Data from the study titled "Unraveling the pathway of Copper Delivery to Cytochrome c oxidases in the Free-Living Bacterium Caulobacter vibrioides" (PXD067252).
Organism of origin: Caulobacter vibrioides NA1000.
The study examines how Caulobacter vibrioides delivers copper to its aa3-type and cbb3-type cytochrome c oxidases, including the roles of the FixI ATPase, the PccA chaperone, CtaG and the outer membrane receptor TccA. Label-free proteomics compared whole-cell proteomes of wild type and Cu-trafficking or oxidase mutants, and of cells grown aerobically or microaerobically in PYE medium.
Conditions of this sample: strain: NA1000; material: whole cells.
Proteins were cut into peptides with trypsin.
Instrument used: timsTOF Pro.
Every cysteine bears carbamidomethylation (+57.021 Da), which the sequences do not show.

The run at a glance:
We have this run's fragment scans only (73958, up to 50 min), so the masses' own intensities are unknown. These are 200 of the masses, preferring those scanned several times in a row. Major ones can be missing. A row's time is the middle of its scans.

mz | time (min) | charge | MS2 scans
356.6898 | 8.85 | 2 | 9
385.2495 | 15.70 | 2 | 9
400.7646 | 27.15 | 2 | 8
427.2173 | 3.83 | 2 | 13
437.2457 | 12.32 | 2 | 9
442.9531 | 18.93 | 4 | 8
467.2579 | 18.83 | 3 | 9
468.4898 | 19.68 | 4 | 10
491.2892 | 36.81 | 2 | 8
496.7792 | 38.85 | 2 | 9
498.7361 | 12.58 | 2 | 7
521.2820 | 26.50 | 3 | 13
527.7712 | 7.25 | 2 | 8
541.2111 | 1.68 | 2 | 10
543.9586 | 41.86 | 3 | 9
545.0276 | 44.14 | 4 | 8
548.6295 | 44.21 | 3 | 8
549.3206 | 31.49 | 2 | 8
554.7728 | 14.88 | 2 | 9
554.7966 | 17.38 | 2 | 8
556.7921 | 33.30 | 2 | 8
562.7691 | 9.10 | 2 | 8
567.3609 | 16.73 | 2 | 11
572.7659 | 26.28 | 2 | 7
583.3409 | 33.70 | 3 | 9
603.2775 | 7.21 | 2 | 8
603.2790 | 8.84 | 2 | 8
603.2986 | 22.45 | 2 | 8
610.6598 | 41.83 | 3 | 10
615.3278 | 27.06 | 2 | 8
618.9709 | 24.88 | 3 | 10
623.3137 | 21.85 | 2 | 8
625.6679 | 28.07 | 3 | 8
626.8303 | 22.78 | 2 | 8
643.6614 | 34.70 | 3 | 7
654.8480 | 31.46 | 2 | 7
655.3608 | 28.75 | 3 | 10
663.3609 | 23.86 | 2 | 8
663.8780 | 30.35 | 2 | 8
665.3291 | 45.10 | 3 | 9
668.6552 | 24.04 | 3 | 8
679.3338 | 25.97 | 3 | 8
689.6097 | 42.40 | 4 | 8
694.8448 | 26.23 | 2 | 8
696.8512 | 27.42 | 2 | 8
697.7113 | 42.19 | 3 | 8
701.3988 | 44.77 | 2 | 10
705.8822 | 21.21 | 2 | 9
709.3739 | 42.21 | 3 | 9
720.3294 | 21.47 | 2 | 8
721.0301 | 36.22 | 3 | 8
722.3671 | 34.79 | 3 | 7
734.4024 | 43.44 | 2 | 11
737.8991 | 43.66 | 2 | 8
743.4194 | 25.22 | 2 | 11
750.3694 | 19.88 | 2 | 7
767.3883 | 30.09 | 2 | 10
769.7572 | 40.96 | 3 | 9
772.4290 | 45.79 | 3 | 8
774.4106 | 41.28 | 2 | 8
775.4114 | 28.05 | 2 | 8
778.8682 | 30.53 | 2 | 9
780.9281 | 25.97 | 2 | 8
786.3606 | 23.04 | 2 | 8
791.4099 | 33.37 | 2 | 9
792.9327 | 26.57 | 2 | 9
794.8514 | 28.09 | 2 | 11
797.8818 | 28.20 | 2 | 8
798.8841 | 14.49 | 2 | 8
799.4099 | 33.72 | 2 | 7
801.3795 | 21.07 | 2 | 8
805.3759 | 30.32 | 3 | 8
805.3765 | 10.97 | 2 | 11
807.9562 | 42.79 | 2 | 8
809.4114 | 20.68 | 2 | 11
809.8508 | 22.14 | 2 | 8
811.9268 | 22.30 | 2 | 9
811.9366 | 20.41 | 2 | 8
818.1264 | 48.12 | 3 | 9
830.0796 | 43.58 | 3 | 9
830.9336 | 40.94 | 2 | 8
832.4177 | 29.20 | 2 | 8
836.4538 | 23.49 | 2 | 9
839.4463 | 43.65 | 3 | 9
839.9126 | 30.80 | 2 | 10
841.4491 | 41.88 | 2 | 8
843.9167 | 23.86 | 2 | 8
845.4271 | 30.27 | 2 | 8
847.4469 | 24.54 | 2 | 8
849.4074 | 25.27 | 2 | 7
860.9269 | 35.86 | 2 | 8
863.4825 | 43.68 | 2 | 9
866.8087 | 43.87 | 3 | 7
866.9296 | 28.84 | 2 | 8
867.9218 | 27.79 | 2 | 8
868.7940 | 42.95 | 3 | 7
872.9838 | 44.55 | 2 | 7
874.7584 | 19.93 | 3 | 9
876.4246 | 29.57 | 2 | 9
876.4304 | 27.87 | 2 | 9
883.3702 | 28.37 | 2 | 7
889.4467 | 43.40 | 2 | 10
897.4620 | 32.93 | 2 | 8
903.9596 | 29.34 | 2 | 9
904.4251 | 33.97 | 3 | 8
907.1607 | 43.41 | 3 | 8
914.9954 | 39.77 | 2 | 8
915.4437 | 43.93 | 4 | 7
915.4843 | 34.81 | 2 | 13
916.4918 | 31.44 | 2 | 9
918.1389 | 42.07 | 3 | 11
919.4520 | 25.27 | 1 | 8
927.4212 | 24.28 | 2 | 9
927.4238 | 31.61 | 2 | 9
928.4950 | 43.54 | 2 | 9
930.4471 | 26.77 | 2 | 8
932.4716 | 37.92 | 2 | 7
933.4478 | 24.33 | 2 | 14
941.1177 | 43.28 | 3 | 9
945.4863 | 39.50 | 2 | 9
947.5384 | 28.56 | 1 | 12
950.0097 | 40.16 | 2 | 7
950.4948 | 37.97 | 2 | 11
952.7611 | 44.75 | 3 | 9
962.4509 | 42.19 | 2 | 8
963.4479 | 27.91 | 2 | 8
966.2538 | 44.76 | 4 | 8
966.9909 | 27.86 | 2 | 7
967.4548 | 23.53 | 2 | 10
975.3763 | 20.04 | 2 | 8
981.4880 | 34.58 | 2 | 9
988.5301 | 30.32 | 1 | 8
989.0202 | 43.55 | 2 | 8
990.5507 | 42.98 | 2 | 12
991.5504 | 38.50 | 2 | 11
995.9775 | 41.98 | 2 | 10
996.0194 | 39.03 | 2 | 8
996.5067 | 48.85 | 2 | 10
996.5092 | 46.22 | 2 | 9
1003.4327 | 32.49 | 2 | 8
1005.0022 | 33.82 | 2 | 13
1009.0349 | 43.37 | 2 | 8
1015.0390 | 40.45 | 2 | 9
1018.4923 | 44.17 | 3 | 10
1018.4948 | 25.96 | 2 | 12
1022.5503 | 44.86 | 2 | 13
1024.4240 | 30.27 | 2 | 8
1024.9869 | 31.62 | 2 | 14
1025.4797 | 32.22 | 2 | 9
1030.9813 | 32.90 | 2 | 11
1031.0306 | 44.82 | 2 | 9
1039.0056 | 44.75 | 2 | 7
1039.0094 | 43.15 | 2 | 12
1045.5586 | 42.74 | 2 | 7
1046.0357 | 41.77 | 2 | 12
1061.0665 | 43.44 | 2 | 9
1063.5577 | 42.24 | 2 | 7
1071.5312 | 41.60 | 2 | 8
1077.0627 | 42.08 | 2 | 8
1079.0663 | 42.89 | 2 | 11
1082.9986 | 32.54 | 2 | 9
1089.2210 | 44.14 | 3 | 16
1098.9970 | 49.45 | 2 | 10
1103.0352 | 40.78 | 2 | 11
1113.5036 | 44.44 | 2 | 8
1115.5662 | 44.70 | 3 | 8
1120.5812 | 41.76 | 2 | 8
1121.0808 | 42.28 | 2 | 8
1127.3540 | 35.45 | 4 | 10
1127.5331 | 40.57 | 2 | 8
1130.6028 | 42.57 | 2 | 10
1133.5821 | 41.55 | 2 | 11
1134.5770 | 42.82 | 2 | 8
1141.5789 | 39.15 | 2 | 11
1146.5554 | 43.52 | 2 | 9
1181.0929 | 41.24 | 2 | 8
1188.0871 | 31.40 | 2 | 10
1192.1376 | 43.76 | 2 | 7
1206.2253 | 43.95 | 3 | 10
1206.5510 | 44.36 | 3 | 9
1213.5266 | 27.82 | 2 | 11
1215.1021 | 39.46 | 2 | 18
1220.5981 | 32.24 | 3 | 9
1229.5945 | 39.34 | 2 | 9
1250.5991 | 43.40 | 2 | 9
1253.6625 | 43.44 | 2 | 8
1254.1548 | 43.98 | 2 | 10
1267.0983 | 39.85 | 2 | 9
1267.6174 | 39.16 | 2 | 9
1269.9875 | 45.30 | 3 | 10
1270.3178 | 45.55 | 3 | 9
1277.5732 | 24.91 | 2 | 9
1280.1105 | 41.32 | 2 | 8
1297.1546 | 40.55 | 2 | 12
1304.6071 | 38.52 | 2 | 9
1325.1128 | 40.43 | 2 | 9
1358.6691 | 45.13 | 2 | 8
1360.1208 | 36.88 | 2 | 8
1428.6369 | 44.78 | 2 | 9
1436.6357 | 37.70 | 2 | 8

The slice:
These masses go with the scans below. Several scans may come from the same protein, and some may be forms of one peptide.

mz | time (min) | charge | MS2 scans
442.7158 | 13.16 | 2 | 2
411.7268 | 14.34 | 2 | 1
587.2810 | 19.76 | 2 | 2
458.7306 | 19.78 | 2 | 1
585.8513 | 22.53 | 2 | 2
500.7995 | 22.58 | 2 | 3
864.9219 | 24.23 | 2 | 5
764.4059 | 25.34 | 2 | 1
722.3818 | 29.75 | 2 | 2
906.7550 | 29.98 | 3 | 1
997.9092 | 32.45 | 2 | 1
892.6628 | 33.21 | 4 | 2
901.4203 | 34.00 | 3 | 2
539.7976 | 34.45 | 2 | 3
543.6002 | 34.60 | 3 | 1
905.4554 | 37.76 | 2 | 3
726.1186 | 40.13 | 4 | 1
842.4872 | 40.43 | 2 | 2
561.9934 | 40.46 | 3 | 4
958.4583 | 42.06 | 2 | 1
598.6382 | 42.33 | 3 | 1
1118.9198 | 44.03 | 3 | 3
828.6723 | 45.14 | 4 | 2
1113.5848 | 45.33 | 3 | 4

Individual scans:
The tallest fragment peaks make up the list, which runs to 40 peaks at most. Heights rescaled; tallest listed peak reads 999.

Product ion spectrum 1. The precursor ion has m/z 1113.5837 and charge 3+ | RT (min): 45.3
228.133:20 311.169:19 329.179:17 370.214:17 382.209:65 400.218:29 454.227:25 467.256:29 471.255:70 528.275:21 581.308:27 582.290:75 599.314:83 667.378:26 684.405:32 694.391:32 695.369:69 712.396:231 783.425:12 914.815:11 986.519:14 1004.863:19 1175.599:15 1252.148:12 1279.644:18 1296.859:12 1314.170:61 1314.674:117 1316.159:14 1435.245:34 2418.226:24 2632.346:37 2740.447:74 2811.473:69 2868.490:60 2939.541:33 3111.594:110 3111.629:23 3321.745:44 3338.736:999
Peak annotations:
1314.170	y24 2+
2740.447	y25
2811.473	y26
2868.490	y27
2939.541	y28
3111.629	y30
228.133	b2
329.179	b3
400.218	b4
471.255	b5
528.275	b6
599.314	b7
712.396	b8
311.169	b3-H2O
382.209	b4-H2O
454.227	b5-NH3
581.308	b7-H2O
582.290	b7-NH3
694.391	b8-H2O
695.369	b8-NH3
684.405	a8
3338.736	p
1314.674	y24 2+ 13C
Peptide: NLTAAGALPIAITDNLNFGSPEKPETMGQIVR - uncertain, 60% / another sequence or form - uncertain, 40%

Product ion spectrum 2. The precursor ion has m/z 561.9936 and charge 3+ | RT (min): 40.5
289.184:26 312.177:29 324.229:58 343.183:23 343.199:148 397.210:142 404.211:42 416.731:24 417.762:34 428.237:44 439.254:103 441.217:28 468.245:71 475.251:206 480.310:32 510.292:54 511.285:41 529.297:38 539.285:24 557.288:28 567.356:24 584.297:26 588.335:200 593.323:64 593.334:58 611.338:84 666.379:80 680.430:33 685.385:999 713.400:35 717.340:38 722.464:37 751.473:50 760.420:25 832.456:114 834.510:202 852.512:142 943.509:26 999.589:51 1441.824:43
Peak annotations:
289.184	y3
404.211	y4
475.251	y5
588.335	y6
685.385	y7
343.199	y7 2+
832.456	y8
416.731	y8 2+
680.430	b6
751.473	b7
852.512	b8
999.589	b9
834.510	b8-H2O
417.762	b8-H2O 2+
760.420	b15-H2O 2+
324.229	int PII
397.210	int PLAD
439.254	int PIID
468.245	int PLADA
510.292	int PIIDA
539.285	int PLADAA
611.338	int PIIDAT
Peptide: LKPIIDATFPLADAAK - secure, 99%

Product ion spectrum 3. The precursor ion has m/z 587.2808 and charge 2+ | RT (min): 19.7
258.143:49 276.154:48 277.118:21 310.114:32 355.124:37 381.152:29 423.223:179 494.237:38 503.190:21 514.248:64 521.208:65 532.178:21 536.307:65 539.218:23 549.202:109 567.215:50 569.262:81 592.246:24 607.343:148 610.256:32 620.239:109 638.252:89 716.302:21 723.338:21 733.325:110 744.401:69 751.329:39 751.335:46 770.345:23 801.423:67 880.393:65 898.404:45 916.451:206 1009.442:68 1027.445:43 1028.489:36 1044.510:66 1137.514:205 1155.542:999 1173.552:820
Peak annotations:
276.154	y2
423.223	y3
536.307	y4
607.343	y5
744.401	y6
801.423	y7
916.451	y8
1044.510	y9
567.215	b5
638.252	b6
751.335	b7
898.404	b8
1027.445	b9
258.143	y2-H2O
514.248	y9-NH3 2+
355.124	b3-H2O
549.202	b5-H2O
620.239	b6-H2O
733.325	b7-H2O
880.393	b8-H2O
1009.442	b9-H2O
539.218	a5
610.256	a6
723.338	a7
1173.552	p
277.118	int FE
310.114	int DGH
381.152	int DGHA
Peptide: EQDGHAIFEK - secure, 99%

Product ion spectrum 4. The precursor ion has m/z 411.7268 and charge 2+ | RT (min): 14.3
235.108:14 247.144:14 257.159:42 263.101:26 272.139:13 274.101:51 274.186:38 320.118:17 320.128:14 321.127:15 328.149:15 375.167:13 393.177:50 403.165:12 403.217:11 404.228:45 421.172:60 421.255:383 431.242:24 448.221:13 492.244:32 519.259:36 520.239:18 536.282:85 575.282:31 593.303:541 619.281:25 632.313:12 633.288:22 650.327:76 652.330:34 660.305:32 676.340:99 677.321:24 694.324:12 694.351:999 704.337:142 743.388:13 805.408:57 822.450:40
Peak annotations:
274.186	y2
421.255	y3
536.282	y4
593.303	y5
694.351	y6
257.159	y2-NH3
404.228	y3-NH3
519.259	y4-NH3
676.340	y6-H2O
677.321	y6-NH3
403.217	p-NH3 2+
822.450	p
235.108	int DF-CO
247.144	int FV
263.101	int DF
274.101	int TGD
421.172	int TGDF
Peptide: KTGDFVR - secure, 99%

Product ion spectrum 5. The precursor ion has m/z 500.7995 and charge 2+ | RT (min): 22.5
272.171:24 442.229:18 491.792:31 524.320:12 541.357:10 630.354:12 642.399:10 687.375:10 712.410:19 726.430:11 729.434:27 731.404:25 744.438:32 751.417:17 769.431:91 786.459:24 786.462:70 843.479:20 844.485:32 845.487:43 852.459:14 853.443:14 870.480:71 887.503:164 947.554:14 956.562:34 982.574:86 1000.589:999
Peak annotations:
272.171	y2
541.357	y4
642.399	y5
786.459	y7
887.503	y8
729.434	b7
769.431	y7-NH3
870.480	y8-NH3
442.229	b5-H2O
491.792	p-H2O 2+
1000.589	p
Peptide: ITGSTLRPR - secure, 99%

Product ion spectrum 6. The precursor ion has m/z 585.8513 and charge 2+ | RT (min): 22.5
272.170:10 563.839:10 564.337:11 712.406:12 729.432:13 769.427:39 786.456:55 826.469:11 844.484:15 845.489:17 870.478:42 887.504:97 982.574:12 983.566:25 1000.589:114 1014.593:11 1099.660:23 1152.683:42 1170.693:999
Compared with scan 5, the neutral mass is about 170.10 Da heavier. Shared peaks include that scan's y2, y7 and y8.
Peak annotations:
272.170	y2
729.432	y6
786.456	y7
887.504	y8
1000.589	y9
1099.660	y10
712.406	y6-NH3
769.427	y7-NH3
870.478	y8-NH3
982.574	y9-H2O
983.566	y9-NH3
1170.693	p
Peptide: AVITGSTLRPR - secure, 99%

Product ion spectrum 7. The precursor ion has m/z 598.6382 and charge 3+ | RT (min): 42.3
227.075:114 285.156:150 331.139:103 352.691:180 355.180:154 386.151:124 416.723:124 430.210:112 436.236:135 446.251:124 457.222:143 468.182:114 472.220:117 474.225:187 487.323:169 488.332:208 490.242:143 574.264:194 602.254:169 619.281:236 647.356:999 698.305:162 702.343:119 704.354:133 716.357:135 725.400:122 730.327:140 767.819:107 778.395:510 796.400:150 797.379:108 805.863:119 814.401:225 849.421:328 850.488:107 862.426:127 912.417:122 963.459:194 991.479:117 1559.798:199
Peak annotations:
487.323	y5
647.356	y6
778.395	y7
849.421	y8
963.459	y9
619.281	b6
602.254	b6-NH3
814.401	b8-NH3
285.156	int GNI
430.210	int CVGL
Peptide: GYNGNILVNAMCVGLAK - probable, 90%

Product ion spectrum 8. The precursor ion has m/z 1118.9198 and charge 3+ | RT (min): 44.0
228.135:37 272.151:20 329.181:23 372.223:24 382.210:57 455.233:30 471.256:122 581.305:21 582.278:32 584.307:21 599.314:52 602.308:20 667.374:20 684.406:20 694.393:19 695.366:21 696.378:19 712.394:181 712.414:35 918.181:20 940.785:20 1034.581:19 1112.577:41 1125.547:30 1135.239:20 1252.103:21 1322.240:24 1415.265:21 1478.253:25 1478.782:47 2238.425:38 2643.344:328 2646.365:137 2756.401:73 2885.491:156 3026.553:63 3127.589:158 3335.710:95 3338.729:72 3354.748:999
Peak annotations:
2643.344	y24
2756.401	y25
1478.253	y28 2+
3026.553	y29
3127.589	y30
228.135	b2
329.181	b3
471.256	b5
599.314	b7
712.394	b8
382.210	b4-H2O
581.305	b7-H2O
582.278	b7-NH3
694.393	b8-H2O
695.366	b8-NH3
684.406	a8
Peptide: NLTAAGALPIAITDNLNFGSPEKPETM(+15.99)GQIVR - uncertain, 60% / another sequence or form - uncertain, 40%

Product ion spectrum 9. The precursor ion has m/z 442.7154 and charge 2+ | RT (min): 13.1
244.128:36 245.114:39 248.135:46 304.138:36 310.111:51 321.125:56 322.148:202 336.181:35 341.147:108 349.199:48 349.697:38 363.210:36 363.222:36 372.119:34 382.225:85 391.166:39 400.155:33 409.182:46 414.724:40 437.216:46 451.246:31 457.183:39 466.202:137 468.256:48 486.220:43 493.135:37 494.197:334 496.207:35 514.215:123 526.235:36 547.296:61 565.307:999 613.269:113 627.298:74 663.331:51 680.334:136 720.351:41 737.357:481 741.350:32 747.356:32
Peak annotations:
468.256	y4
565.307	y5
680.334	y6
737.357	y7
547.296	y5-H2O
Peptide: FGDPSHPK - secure, 99%

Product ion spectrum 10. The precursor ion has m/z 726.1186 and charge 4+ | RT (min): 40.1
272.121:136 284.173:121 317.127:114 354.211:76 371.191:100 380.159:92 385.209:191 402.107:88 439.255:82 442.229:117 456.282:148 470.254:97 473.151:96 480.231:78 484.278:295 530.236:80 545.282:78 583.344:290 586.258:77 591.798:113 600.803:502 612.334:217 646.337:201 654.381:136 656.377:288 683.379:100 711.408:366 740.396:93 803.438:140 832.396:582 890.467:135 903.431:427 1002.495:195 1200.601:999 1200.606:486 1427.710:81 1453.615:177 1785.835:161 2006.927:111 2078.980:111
Peak annotations:
284.173	y2
545.282	y4
646.337	y5
832.396	y7
903.431	y8
1002.495	y9
1200.601	y11
600.803	y11 2+
2006.927	y19
385.209	b4
484.278	b5
583.344	b6
654.381	b7
711.408	b8
591.798	y11-H2O 2+
456.282	a5
317.127	int CVG
371.191	int VDGV
Peptide: LVDGVVAGIAGYGNCVGVPTVAGETNFHK - probable, 90%

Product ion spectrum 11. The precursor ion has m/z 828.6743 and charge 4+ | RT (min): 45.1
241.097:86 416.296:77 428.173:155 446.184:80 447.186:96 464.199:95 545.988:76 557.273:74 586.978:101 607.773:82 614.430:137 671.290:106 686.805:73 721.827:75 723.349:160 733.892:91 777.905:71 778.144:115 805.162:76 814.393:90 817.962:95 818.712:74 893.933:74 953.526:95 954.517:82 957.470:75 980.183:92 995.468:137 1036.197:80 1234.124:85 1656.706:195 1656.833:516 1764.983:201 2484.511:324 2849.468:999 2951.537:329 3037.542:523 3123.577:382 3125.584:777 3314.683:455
Peak annotations:
416.296	y3
614.430	y5
817.962	y14 2+
953.526	y17 2+
3123.577	y29
464.199	b5
446.184	b5-H2O
Peptide: STSSTPSAKPMAEMAAEFGLKPAEYDVVLKR - uncertain, 60% / another sequence or form - uncertain, 40%

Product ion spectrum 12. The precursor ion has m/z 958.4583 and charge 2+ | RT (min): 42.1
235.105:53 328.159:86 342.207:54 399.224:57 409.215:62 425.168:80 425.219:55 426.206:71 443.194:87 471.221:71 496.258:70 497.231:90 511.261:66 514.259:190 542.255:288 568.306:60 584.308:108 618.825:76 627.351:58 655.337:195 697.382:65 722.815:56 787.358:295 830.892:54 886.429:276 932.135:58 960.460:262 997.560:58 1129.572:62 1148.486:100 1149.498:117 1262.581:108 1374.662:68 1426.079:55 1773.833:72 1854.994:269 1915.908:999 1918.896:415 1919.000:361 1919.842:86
Peak annotations:
409.215	y3
787.358	y7
886.429	y8
1148.486	y10
1374.662	y12
1773.833	y17
328.159	b5
443.194	b6
542.255	b7
655.337	b8
1129.572	b12
514.259	a7
1915.908	p
399.224	int ADVI
1149.498	y10 13C
Peptide: AAGGADVILDM(+15.99)VGASYFDK - secure, 99%

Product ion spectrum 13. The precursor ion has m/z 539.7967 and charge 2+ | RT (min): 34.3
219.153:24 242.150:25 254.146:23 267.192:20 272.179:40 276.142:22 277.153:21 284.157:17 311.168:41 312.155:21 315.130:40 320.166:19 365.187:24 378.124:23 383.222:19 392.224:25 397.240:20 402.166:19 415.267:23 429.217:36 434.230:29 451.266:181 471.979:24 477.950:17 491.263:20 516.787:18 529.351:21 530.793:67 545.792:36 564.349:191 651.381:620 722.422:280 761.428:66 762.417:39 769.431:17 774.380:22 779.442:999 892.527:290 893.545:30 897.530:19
Peak annotations:
451.266	y3
564.349	y4
651.381	y5
722.422	y6
779.442	y7
892.527	y8
761.428	y7-H2O
762.417	y7-NH3
530.793	p-H2O 2+
242.150	int LGA
277.153	int IY
Peptide: GELGASIYLR - secure, 99%

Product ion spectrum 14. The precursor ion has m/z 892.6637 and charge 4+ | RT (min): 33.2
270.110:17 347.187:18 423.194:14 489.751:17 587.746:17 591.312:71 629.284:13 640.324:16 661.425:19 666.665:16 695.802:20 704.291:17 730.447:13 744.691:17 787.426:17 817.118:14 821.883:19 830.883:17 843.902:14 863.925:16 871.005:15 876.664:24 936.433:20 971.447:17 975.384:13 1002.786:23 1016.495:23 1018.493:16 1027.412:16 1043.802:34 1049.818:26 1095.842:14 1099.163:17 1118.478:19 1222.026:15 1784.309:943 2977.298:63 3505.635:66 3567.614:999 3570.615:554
Peak annotations:
347.187	y3
591.312	y5
1016.495	y18 2+
423.194	b4
704.291	b14 2+
2977.298	b28
1784.309	p 2+
3567.614	p
Peptide: DGIHGATM(+15.99)SSAEFSEDSEEKRPTVQVGDPFAEK - uncertain, 60% / another sequence or form - uncertain, 40%

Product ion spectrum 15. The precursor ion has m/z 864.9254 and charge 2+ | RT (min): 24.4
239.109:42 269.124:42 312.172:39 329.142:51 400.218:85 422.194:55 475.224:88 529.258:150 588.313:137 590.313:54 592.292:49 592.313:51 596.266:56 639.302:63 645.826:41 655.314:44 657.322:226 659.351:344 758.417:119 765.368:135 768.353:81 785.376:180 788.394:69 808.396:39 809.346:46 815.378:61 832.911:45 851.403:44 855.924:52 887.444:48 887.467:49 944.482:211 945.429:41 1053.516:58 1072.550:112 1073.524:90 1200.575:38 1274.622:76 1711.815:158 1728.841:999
Peak annotations:
475.224	y4
588.313	y5
659.351	y6
758.417	y7
887.467	y8
944.482	y9
1072.550	y10
1200.575	y11
400.218	b4
529.258	b5
657.322	b6
785.376	b7
592.292	y11-NH3 2+
639.302	b6-H2O
768.353	b7-NH3
855.924	p-H2O 2+
Peptide: VTQAEQQGEVALNDAR - secure, 99%

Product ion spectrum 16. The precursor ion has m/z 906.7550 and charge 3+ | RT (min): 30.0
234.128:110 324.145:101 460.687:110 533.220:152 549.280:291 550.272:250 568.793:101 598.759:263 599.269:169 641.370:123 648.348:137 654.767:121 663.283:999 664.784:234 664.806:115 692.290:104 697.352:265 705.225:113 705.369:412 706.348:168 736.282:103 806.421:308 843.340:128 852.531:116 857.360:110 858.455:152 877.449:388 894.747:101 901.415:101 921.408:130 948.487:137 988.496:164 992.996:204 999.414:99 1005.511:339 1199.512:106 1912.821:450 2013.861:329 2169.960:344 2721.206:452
Peak annotations:
549.280	y5
648.348	y6
705.369	y7
806.421	y8
877.449	y9
948.487	y10
1005.511	y11
697.352	y14 2+
736.282	b6
460.687	b8 2+
598.759	b10 2+
663.283	b11 2+
857.360	b14 2+
921.408	b16 2+
1912.821	b17
2013.861	b18
2169.960	b20
641.370	y7-CH4SO
988.496	y11-NH3
533.220	b9-H2O 2+
654.767	b11-NH3 2+
Peptide: MESHNHPSYIEPYQGAATGVGGIM(+15.99)R - probable, 90%

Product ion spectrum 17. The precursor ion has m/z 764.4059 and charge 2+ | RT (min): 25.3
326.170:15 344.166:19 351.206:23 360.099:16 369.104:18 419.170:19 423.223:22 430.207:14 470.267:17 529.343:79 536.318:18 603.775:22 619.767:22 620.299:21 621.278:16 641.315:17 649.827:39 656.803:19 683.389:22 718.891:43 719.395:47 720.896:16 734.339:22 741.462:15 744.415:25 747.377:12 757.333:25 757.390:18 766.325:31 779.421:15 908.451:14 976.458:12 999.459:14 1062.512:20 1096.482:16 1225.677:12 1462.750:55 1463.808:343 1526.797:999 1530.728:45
Peak annotations:
529.343	y4
999.459	b10
Peptide: M(+15.99)AAAGVNRPDLLQR - uncertain, 60% / another sequence or form - uncertain, 40%

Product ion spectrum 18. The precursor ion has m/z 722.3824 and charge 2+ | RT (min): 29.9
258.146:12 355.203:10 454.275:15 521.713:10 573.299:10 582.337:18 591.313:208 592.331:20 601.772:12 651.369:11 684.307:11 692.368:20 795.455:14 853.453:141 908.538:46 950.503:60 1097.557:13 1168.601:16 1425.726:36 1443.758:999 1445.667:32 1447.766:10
Peak annotations:
591.313	y5
355.203	b3
454.275	b4
582.337	b5
853.453	b8
950.503	b9
1097.557	b10
1168.601	b11
258.146	y2-H2O
573.299	y5-H2O
1443.758	p
Peptide: RPTVQVGDPFAEK - secure, 99%

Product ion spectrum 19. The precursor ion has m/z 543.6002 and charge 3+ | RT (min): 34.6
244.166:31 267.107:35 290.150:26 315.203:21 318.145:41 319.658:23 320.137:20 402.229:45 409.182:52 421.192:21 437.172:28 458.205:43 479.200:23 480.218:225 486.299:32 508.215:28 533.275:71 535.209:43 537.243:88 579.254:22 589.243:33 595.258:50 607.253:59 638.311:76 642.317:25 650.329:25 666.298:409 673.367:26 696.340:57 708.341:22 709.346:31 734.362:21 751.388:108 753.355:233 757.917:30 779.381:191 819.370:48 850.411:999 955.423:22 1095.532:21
Peak annotations:
244.166	y2
315.203	y3
402.229	y4
533.275	y5
696.340	y6
753.355	y7
850.411	y8
409.182	b4
480.218	b5
666.298	b6
779.381	b7
751.388	a7
267.107	int HE
318.145	int PGY
607.253	int PGYMSA
Peptide: AAHEAWLPGYMSAPK - secure, 99%

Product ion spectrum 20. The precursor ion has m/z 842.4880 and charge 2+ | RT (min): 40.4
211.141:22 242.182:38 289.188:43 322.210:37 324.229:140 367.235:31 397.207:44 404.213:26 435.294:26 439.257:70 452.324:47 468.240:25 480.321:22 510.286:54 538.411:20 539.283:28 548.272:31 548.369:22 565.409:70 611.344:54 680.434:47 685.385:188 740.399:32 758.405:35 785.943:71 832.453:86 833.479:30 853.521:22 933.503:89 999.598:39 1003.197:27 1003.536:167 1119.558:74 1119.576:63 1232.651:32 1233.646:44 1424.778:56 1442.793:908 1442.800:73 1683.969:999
The same neutral mass as scan 2, in a different charge state and at about the same time. Shared peaks include that scan's b6, b9, y3, y4, y7 and y8.
Peak annotations:
289.188	y3
404.213	y4
685.385	y7
832.453	y8
933.503	y9
1119.576	y11
1232.651	y12
1442.793	y14
785.943	y15 2+
242.182	b2
452.324	b4
565.409	b5
680.434	b6
999.598	b9
1424.778	y14-H2O
322.210	b3-NH3
435.294	b4-NH3
833.479	p-H2O 2+
1683.969	p
324.229	int PII
397.207	int PLAD
439.257	int PIID
539.283	int PLADAA
611.344	int PIIDAT
1233.646	y12 13C
Peptide: LKPIIDATFPLADAAK - secure, 99%

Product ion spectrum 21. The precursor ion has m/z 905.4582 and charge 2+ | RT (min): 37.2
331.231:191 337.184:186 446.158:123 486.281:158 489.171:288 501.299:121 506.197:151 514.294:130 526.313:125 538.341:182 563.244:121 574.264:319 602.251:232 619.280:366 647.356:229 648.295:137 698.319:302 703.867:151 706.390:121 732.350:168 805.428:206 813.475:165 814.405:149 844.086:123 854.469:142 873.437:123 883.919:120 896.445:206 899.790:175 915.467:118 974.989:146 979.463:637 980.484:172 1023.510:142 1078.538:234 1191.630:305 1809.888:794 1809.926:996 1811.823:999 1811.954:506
Compared with scan 7, this peptide measures about 16.01 Da heavier. The peaks in common include that scan's b6 and y6. Moved by the same mass: that scan's y9 to 979.463.
Peak annotations:
331.231	y3
647.356	y6
979.463	y9
1078.538	y10
1191.630	y11
506.197	b5
619.280	b6
915.467	y9-CH4SO
489.171	b5-NH3
602.251	b6-NH3
814.405	b8-NH3
896.445	p-H2O 2+
1809.888	p
Peptide: GYNGNILVNAM(+15.99)CVGLAK - probable, 90%

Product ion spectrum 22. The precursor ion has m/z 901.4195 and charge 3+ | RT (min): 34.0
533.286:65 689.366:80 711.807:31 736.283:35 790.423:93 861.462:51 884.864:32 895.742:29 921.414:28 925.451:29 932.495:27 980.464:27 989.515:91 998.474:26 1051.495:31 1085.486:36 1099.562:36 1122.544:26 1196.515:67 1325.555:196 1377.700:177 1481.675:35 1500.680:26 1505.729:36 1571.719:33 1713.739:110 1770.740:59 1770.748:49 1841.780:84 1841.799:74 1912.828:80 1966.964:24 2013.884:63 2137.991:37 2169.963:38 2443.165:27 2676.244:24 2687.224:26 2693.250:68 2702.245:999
Compared with scan 16, this peptide measures about 16.01 Da lighter. The peaks in common include scan 16's b6, b17, b18 and b20. Moved by the same mass: scan 16's y5 to 533.286, y7 to 689.366, y8 to 790.423, y9 to 861.462, y10 to 932.495.
Peak annotations:
533.286	y5
689.366	y7
790.423	y8
861.462	y9
932.495	y10
989.515	y11
1377.700	y14
1966.964	y19
736.283	b6
1196.515	b10
1325.555	b11
711.807	b12 2+
1713.739	b14
1770.748	b15
1841.799	b16
1912.828	b17
2013.884	b18
2169.963	b20
1085.486	b20 2+
1099.562	y12-H2O
895.742	p-NH3 3+
2702.245	p
Peptide: MESHNHPSYIEPYQGAATGVGGIMR - probable, 90%

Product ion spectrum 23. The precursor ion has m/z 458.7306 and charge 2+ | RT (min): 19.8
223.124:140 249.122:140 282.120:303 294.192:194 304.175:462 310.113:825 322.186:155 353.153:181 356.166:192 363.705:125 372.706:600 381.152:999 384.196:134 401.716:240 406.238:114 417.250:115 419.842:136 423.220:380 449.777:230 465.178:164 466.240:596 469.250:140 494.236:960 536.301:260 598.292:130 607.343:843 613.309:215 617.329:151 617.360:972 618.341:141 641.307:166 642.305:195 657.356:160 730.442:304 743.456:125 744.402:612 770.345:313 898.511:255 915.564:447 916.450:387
Against scan 3, this peptide measures about 257.10 Da lighter. Recurring here: that scan's y3, y4, y5 and y6. Shifted by that mass: scan 3's b5 to 310.113 (b3 here), b6 to 381.152 (b4 here), b7 to 494.236 (b5 here), b8 to 641.307 (b6 here), b9 to 770.345 (b7 here).
Peak annotations:
423.220	y3
536.301	y4
607.343	y5
304.175	y5 2+
744.402	y6
372.706	y6 2+
310.113	b3
381.152	b4
494.236	b5
641.307	b6
770.345	b7
363.705	y6-H2O 2+
282.120	a3
353.153	a4
466.240	a5
613.309	a6
916.450	p
322.186	int HAI
Peptide: DGHAIFEK - secure, 99%

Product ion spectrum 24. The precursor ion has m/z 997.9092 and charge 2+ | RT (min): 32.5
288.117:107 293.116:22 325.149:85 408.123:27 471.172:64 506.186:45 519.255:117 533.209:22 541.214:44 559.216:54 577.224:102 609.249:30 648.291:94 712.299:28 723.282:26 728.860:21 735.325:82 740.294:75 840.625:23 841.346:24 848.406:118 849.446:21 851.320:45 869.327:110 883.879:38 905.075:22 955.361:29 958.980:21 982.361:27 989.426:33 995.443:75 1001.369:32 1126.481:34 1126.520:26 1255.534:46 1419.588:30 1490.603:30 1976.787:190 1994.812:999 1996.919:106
Peak annotations:
519.255	y4
648.291	y5
735.325	y6
848.406	y7
995.443	y8
1126.481	y9
1255.534	y10
288.117	b3
506.186	b5
577.224	b6
740.294	b7
869.327	b8
559.216	b6-H2O
851.320	b8-H2O
982.361	b9-H2O
1994.812	p
408.123	int EMM(+15.99)
Peptide: ETGMSAYEMM(+15.99)LSESQER - secure, 99%

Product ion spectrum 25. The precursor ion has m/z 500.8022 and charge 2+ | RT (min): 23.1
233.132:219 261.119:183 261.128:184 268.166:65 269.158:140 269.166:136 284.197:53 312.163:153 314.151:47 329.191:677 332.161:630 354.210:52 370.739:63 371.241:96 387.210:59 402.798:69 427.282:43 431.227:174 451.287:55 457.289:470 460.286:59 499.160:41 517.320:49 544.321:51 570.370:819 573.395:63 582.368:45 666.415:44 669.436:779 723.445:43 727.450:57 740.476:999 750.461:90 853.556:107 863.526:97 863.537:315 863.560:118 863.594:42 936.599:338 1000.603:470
Peak annotations:
329.191	y3
457.289	y4
570.370	y5
669.436	y6
740.476	y7
370.739	y7 2+
853.556	y8
427.282	y8 2+
261.128	b2
332.161	b3
431.227	b4
544.321	b5
312.163	y3-NH3
723.445	y7-NH3
268.166	b3-CH4SO
314.151	b3-H2O
233.132	a2
284.197	int LAV
Peptide: M(+15.99)LAVLKPGR - secure, 99%

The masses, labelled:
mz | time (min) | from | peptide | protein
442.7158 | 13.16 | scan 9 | FGDPSHPK | purL
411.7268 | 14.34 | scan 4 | KTGDFVR | purL
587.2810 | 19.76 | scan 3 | EQDGHAIFEK | purL
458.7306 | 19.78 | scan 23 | DGHAIFEK | purL
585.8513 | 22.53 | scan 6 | AVITGSTLRPR | NAD(P)H quinone oxidoreductase, PIG3 family (A0A0H3CBI0)
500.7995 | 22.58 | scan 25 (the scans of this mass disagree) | M(+15.99)LAVLKPGR | purL
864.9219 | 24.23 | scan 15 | VTQAEQQGEVALNDAR | -
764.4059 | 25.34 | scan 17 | M(+15.99)AAAGVNRPDLLQR (uncertain) | NAD(P)H quinone oxidoreductase, PIG3 family (A0A0H3CBI0), if the peptide is right
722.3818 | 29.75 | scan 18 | RPTVQVGDPFAEK | purL
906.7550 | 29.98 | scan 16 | MESHNHPSYIEPYQGAATGVGGIM(+15.99)R | purL
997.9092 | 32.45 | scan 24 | ETGMSAYEMM(+15.99)LSESQER | purL
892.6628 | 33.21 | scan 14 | DGIHGATM(+15.99)SSAEFSEDSEEKRPTVQVGDPFAEK (uncertain) | purL, if the peptide is right
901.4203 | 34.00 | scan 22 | MESHNHPSYIEPYQGAATGVGGIMR | purL
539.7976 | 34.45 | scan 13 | GELGASIYLR | purL
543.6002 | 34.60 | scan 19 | AAHEAWLPGYMSAPK | purL
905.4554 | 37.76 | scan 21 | GYNGNILVNAM(+15.99)CVGLAK | purL
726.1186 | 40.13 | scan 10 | LVDGVVAGIAGYGNCVGVPTVAGETNFHK | purL
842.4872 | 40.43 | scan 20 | LKPIIDATFPLADAAK | NAD(P)H quinone oxidoreductase, PIG3 family (A0A0H3CBI0)
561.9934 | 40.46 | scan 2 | LKPIIDATFPLADAAK | NAD(P)H quinone oxidoreductase, PIG3 family (A0A0H3CBI0)
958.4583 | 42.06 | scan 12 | AAGGADVILDM(+15.99)VGASYFDK | NAD(P)H quinone oxidoreductase, PIG3 family (A0A0H3CBI0)
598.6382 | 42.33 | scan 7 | GYNGNILVNAMCVGLAK | purL
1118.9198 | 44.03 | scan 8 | NLTAAGALPIAITDNLNFGSPEKPETM(+15.99)GQIVR (uncertain) | purL, if the peptide is right
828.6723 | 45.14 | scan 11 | STSSTPSAKPMAEMAAEFGLKPAEYDVVLKR (uncertain) | purL, if the peptide is right
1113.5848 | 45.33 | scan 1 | NLTAAGALPIAITDNLNFGSPEKPETMGQIVR (uncertain) | purL, if the peptide is right

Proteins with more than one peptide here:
- Scans 2, 5, 6, 12 and 20: 4 peptides of NAD(P)H quinone oxidoreductase, PIG3 family (CCNA_03402, A0A0H3CBI0). These scans cover residues 204-222, 256-266 and 291-306 of its 324 residues. Scan 17 may belong here too.
- Scans 3, 4, 7, 9, 10, 13, 16, 18, 19, 21, 22, 23, 24 and 25: 12 peptides of Phosphoribosylformylglycinamidine synthase subunit PurL (purL, Q9A5F0). These scans cover residues 95-119, 137-144, 148-193, 239-251, 303-338, 586-595, 615-621 and 724-738 of its 739 residues. Scans 1, 8, 11 and 14 may belong here too.